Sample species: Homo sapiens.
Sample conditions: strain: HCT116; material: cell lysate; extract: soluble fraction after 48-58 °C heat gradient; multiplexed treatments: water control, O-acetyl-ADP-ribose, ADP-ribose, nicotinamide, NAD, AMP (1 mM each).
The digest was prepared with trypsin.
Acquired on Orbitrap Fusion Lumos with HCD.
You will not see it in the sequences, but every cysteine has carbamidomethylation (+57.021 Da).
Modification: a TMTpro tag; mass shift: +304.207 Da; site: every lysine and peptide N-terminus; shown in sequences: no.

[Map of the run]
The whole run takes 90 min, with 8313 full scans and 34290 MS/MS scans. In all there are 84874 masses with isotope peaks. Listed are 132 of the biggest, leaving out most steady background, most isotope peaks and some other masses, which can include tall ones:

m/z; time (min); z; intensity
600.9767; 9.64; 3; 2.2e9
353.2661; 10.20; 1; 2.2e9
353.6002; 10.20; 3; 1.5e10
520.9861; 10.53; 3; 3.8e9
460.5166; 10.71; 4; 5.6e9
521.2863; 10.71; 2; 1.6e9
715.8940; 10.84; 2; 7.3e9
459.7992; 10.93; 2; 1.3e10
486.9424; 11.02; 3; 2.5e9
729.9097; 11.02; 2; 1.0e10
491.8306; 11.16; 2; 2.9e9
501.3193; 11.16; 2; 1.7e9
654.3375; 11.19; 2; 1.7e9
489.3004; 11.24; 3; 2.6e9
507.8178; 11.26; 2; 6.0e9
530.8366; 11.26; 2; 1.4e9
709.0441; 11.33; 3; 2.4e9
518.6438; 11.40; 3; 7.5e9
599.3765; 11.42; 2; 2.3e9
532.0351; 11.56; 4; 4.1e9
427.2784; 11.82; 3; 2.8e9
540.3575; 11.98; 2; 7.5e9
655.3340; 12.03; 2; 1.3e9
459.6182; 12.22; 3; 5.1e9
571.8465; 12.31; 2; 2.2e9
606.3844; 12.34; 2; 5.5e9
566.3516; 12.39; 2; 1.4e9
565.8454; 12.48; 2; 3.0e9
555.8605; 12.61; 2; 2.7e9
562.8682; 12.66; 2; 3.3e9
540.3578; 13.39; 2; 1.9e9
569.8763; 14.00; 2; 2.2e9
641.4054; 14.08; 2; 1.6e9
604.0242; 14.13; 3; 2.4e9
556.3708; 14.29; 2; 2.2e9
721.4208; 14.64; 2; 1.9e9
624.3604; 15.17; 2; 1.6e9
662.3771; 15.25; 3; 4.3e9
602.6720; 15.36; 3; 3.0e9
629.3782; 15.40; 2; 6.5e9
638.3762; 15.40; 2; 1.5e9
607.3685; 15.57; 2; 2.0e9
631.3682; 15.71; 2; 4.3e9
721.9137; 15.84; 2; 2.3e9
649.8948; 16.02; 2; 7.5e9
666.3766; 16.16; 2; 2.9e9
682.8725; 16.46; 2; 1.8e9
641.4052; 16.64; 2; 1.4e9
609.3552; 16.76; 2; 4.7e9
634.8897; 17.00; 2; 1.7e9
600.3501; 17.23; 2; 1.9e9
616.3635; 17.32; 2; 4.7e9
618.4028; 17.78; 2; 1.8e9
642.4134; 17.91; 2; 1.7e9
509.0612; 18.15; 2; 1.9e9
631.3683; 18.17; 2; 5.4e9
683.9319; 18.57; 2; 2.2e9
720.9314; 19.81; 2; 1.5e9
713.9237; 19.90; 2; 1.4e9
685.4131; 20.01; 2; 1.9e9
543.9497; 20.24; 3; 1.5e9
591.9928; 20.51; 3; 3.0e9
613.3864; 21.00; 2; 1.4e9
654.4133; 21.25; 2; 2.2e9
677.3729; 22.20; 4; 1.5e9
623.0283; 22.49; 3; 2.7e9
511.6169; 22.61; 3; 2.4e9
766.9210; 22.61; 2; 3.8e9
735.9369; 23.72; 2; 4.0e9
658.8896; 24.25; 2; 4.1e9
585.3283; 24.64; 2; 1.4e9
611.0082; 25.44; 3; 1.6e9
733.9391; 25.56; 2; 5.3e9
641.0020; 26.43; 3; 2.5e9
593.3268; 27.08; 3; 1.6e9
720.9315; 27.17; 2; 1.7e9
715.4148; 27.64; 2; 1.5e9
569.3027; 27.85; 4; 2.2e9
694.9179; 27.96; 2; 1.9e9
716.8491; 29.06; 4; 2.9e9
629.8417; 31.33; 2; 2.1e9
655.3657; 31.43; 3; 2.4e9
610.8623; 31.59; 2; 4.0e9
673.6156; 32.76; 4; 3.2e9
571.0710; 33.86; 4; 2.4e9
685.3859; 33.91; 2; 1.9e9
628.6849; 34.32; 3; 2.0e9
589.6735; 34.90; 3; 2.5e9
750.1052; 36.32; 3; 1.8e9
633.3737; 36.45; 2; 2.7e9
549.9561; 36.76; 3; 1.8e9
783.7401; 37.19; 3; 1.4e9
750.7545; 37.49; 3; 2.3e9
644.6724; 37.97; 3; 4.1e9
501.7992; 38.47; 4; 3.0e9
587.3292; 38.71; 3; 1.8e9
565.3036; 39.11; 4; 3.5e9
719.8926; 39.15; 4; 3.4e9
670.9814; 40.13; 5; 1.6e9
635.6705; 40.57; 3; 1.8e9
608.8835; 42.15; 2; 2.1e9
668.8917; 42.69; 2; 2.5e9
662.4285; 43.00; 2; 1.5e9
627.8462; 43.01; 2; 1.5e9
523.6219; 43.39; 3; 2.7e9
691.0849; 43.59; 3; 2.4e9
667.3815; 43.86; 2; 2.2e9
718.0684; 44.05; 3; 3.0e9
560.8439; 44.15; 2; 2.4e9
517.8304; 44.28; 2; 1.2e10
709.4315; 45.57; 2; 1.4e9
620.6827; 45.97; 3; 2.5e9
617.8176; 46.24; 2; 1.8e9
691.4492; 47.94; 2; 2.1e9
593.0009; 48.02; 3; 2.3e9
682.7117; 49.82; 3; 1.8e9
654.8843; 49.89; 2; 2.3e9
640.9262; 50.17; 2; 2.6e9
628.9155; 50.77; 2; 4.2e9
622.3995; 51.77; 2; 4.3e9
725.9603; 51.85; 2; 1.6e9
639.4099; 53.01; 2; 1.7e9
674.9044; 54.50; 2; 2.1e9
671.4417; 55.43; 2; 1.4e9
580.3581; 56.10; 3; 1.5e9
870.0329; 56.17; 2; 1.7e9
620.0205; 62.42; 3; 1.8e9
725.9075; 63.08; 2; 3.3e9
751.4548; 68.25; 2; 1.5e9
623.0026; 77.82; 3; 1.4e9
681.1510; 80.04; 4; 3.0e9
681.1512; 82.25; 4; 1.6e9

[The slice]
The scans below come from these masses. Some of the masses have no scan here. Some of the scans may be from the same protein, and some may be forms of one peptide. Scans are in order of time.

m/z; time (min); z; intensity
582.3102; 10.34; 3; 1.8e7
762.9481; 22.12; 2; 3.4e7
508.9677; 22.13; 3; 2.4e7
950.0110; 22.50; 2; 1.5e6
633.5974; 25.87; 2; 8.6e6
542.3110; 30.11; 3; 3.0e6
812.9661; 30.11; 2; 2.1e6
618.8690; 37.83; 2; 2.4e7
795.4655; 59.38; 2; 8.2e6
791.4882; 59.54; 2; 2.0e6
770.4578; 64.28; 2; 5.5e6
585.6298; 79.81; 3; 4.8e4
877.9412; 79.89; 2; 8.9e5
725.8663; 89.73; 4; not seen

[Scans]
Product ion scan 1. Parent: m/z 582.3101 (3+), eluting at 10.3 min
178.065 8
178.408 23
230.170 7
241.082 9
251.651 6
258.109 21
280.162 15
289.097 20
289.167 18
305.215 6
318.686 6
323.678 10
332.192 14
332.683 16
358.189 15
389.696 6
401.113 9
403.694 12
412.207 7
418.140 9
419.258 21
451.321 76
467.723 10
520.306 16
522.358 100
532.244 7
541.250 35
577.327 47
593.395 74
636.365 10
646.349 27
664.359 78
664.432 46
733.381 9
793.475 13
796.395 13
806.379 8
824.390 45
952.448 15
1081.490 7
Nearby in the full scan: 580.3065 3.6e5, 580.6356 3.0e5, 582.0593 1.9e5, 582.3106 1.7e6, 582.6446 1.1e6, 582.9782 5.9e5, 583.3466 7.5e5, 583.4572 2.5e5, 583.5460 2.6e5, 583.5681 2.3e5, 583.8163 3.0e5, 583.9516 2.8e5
Candidate: NTGSCQEAAAK [99%]
Fragment annotation:
* 258.11 = internal QE
* 289.10 = internal CQ
* 305.22 = whole tag
* 418.14 = internal CQE
* 419.26 = b1
* 451.32 = y1
* 520.31 = b2
* 522.36 = y2
* 577.33 = b3
* 593.40 = y3
* 636.37 = a4
* 646.35 = b4-18
* 664.36 = b4
* 664.43 = y4
* 793.48 = y5
* 796.40 = a5
* 806.38 = b5-18
* 824.39 = b5
* 952.45 = b6
* 1081.49 = b7

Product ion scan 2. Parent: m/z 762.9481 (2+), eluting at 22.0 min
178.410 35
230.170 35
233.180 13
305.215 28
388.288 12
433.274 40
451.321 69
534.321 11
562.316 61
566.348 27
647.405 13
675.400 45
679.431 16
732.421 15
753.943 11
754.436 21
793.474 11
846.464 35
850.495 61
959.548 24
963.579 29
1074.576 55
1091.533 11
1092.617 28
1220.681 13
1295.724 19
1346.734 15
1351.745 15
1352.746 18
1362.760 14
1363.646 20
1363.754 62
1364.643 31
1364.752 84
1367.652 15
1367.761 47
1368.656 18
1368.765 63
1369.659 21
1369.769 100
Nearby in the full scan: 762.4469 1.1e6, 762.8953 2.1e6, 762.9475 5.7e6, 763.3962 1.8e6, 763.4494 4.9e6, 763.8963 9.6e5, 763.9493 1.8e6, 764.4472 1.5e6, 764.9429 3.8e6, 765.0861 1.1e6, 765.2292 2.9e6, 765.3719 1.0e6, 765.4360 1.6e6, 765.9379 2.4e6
Candidate: QEIGNLDK [99%]
Fragment annotation:
* 305.22 = whole tag
* 433.27 = b1
* 451.32 = y1
* 534.32 = a2
* 562.32 = b2
* 566.35 = y2
* 647.41 = a3
* 675.40 = b3
* 679.43 = y3
* 732.42 = b4
* 753.94 = prec-18^2+
* 754.44 = prec-17^2+
* 793.47 = y4
* 846.46 = b5
* 850.50 = y5
* 959.55 = b6
* 963.58 = y6
* 1074.58 = b7
* 1092.62 = y7

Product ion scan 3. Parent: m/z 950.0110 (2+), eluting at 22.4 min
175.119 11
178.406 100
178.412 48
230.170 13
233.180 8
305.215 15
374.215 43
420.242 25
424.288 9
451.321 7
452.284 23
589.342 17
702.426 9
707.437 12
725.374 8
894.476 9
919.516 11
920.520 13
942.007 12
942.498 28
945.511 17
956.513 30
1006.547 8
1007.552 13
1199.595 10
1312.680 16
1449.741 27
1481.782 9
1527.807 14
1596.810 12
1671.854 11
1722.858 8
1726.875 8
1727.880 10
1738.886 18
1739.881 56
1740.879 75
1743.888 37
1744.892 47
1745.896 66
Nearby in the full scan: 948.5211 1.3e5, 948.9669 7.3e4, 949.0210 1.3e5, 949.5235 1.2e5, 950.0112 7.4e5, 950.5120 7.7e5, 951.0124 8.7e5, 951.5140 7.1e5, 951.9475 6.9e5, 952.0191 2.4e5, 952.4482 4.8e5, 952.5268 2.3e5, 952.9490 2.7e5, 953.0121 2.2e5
Candidate: N(+0.98)CTIVSPDAGGAK [70%]
Fragment annotation:
* 305.22 = whole tag
* 420.24 = b1
* 451.32 = y1
* 707.44 = y5
* 919.52 = y7
* 1006.55 = y8

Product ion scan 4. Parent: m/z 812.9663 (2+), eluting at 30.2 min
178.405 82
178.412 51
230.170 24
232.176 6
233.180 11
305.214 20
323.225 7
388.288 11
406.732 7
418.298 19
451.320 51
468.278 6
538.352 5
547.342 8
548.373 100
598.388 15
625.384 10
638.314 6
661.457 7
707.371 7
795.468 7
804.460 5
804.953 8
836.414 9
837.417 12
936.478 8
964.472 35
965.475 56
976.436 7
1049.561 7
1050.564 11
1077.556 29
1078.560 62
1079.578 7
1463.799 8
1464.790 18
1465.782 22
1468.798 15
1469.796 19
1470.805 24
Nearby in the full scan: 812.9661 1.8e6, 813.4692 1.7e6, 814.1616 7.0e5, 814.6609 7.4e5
Candidate: LECEQIPK [99%]
Fragment annotation:
* 305.21 = whole tag
* 418.30 = b1
* 451.32 = y1
* 547.34 = b2
* 548.37 = y2
* 661.46 = y3
* 707.37 = b3
* 836.41 = b4
* 936.48 = a5
* 964.47 = b5
* 1049.56 = a6
* 1077.56 = b6

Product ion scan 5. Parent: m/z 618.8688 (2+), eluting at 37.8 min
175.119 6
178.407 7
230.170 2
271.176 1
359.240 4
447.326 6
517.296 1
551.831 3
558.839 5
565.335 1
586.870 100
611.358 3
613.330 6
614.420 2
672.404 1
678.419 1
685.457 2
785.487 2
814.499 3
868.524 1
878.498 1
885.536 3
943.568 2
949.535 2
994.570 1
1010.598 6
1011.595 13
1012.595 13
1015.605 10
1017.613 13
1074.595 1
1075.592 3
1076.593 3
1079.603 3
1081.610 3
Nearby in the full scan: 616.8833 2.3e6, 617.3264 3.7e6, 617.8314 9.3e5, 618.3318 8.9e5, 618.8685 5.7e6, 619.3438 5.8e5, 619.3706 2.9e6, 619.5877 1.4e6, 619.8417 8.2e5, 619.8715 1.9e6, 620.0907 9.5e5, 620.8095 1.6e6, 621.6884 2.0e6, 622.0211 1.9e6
Candidate: M(+15.99)ILAEAIR [90%]
Fragment annotation:
* 175.12 = y1
* 271.18 = y2-17
* 359.24 = y3
* 565.34 = b2
* 586.87 = prec-64^2+
* 614.42 = b3-64
* 672.40 = y6
* 678.42 = b3
* 685.46 = b4-64
* 785.49 = y7
* 814.50 = b5-64
* 878.50 = b5
* 885.54 = b6-64
* 949.54 = b6

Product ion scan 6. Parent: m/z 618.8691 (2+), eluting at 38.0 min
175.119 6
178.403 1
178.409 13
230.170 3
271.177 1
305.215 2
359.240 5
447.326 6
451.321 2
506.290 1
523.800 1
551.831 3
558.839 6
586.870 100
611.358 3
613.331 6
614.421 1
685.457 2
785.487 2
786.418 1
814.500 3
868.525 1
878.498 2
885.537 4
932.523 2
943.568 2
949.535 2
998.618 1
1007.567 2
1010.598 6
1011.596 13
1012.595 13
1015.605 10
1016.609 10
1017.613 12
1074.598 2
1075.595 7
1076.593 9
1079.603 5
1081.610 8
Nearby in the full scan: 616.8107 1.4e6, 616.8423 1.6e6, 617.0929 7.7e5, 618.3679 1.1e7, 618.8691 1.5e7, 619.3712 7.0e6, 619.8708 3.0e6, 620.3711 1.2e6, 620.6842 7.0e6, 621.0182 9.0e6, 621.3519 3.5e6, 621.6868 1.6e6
Same precursor as scan 5 and at about the same time. Shared peaks include scan 5's b5, b6, y1, y3 and y7.
Candidate: M(+15.99)ILAEAIR [70%]
Fragment annotation:
* 175.12 = y1
* 271.18 = y2-17
* 305.22 = whole tag
* 359.24 = y3
* 586.87 = prec-64^2+
* 614.42 = b3-64
* 685.46 = b4-64
* 785.49 = y7
* 814.50 = b5-64
* 878.50 = b5
* 885.54 = b6-64
* 949.54 = b6
* 998.62 = b7-64

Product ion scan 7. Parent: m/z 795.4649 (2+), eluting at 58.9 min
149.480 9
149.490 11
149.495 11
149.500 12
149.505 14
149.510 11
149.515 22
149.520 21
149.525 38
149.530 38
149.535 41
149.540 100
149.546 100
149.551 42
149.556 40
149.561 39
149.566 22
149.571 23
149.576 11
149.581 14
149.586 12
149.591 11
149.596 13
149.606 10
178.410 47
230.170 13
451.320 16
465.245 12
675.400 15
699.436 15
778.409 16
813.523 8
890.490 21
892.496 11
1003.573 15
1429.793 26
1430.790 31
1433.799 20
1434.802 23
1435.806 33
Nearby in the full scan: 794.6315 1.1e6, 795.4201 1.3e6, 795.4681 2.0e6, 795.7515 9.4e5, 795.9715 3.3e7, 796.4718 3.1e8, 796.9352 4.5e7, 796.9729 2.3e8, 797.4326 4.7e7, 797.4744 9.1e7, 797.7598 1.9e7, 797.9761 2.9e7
Candidate: CLAEITFK [90%]
Fragment annotation:
* 451.32 = y1
* 465.25 = b1
* 699.44 = y3
* 778.41 = b4

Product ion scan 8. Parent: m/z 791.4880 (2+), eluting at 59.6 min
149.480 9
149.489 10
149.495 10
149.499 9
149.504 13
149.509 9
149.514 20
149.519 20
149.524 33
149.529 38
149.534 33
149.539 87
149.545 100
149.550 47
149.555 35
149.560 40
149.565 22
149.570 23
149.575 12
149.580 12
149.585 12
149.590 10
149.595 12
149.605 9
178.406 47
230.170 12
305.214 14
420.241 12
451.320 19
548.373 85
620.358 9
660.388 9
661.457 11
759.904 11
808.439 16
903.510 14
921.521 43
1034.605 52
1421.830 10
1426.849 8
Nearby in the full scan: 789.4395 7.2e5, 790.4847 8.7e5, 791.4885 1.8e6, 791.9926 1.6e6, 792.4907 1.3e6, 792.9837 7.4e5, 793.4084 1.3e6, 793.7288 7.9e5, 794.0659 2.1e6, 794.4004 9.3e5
Candidate: DSLSTLIPK [99%]
Fragment annotation:
* 305.21 = whole tag
* 420.24 = b1
* 451.32 = y1
* 548.37 = y2
* 620.36 = b3
* 661.46 = y3
* 808.44 = b5
* 903.51 = b6-18
* 921.52 = b6
* 1034.61 = b7

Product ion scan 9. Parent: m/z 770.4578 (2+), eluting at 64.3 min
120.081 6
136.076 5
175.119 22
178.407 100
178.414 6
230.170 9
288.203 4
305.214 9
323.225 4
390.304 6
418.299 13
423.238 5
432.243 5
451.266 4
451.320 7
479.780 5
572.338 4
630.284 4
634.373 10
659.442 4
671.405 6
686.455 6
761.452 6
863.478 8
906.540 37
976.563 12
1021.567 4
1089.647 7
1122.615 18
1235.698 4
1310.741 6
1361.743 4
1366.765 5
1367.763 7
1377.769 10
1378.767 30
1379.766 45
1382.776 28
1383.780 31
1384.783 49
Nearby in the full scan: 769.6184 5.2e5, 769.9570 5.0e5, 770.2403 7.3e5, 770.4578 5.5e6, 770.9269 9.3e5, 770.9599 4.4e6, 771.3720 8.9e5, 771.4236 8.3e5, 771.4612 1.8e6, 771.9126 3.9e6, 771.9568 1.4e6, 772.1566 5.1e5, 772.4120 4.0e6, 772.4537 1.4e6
Candidate: LTDQTLIYLR [99%]
Fragment annotation:
* 136.08 = immonium Y
* 175.12 = y1
* 288.20 = y2
* 305.21 = whole tag
* 390.30 = a1
* 418.30 = b1
* 451.27 = y3
* 634.37 = b3
* 761.45 = prec-18^2+
* 863.48 = b5
* 906.54 = y7
* 976.56 = b6
* 1021.57 = y8
* 1089.65 = b7
* 1122.62 = y9

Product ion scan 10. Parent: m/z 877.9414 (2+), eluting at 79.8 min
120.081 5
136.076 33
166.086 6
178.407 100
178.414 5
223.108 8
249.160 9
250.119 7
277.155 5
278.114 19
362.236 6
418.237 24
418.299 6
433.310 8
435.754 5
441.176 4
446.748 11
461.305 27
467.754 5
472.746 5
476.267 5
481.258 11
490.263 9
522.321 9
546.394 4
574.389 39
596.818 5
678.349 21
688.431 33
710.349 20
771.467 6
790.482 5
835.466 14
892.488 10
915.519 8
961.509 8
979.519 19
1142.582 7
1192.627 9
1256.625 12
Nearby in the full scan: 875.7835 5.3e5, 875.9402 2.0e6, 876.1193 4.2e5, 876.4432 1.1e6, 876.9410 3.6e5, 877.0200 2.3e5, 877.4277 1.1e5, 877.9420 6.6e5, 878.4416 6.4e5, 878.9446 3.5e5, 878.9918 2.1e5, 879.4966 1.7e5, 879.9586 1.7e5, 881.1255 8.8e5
Candidate: GVINM(+15.99)GSYNYLGF [99%]
Fragment annotation:
* 120.08 = immonium F
* 136.08 = immonium Y
* 166.09 = y1
* 223.11 = y2
* 249.16 = internal YL-28
* 250.12 = internal YN-28
* 277.16 = internal YL
* 278.11 = internal YN
* 362.24 = b1
* 433.31 = a2
* 441.18 = internal YNY
* 461.31 = b2
* 546.39 = a3
* 574.39 = b3
* 688.43 = b4
* 771.47 = b5-64
* 835.47 = b5
* 892.49 = b6
* 915.52 = b7-64
* 961.51 = b7-18
* 979.52 = b7
* 1142.58 = b8
* 1192.63 = b9-64
* 1256.63 = b9

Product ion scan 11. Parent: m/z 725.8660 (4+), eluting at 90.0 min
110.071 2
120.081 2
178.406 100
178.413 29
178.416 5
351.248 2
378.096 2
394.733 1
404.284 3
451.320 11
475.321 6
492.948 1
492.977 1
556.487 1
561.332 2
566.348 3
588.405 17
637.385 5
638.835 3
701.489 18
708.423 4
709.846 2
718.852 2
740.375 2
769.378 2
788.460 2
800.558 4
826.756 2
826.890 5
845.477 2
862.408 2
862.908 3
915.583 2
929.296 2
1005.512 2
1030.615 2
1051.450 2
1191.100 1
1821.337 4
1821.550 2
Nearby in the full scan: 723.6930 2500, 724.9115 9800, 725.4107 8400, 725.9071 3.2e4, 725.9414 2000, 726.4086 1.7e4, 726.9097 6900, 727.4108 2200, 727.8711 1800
Candidate: VAILVDDM(+15.99)ADTCGTICHAADK [99%]
Fragment annotation:
* 110.07 = immonium H
* 378.10 = internal DDM(+15.99)
* 404.28 = b1
* 451.32 = y1
* 475.32 = b2
* 566.35 = y2
* 588.41 = b3
* 637.39 = y3
* 638.84 = y9^2+
* 701.49 = b4
* 708.42 = y4
* 709.85 = y10-18^2+
* 718.85 = y10^2+
* 769.38 = y11^2+
* 800.56 = b5
* 826.89 = y12^2+
* 845.48 = y5
* 862.41 = y13^2+
* 862.91 = y13^2+ iso1
* 915.58 = b6
* 1005.51 = y6
* 1030.62 = b7

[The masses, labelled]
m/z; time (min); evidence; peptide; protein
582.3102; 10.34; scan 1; NTGSCQEAAAK; SPTLC2
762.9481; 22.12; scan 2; QEIGNLDK; SPTLC2
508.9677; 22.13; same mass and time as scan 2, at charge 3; QEIGNLDK; SPTLC2
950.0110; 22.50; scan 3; N(+0.98)CTIVSPDAGGAK (uncertain); PRPS1, if the peptide is right
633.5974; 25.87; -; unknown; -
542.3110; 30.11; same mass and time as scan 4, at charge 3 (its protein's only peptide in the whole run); LECEQIPK; ZC3H8 (rests on one peptide)
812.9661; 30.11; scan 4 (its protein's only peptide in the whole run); LECEQIPK; ZC3H8 (rests on one peptide)
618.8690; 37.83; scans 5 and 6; M(+15.99)ILAEAIR; PRPS1 (or a close relative)
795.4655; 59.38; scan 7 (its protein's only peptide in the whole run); CLAEITFK; YJU2 (rests on one peptide)
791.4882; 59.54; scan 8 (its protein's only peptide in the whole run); DSLSTLIPK; ANKRD50 (rests on one peptide)
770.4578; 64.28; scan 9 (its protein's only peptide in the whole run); LTDQTLIYLR; KDM2A (rests on one peptide)
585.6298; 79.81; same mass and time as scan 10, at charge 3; GVINM(+15.99)GSYNYLGF; SPTLC2
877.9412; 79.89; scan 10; GVINM(+15.99)GSYNYLGF; SPTLC2
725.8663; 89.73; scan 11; VAILVDDM(+15.99)ADTCGTICHAADK; PRPS1 (or a close relative)

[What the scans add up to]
- Scans 1, 2 and 10: 3 peptides of Serine palmitoyltransferase 2 (SPTLC2, O15270). These scans cover residues 169-181, 184-194 and 208-215 of its 562 residues.
- Scans 5 and 11: 2 peptides of Ribose-phosphate pyrophosphokinase 1 (PRPS1, P60891). These scans cover residues 215-235 and 294-301 of its 318 residues. Each could also come from a close relative. Scans 3 and 6 may belong here too.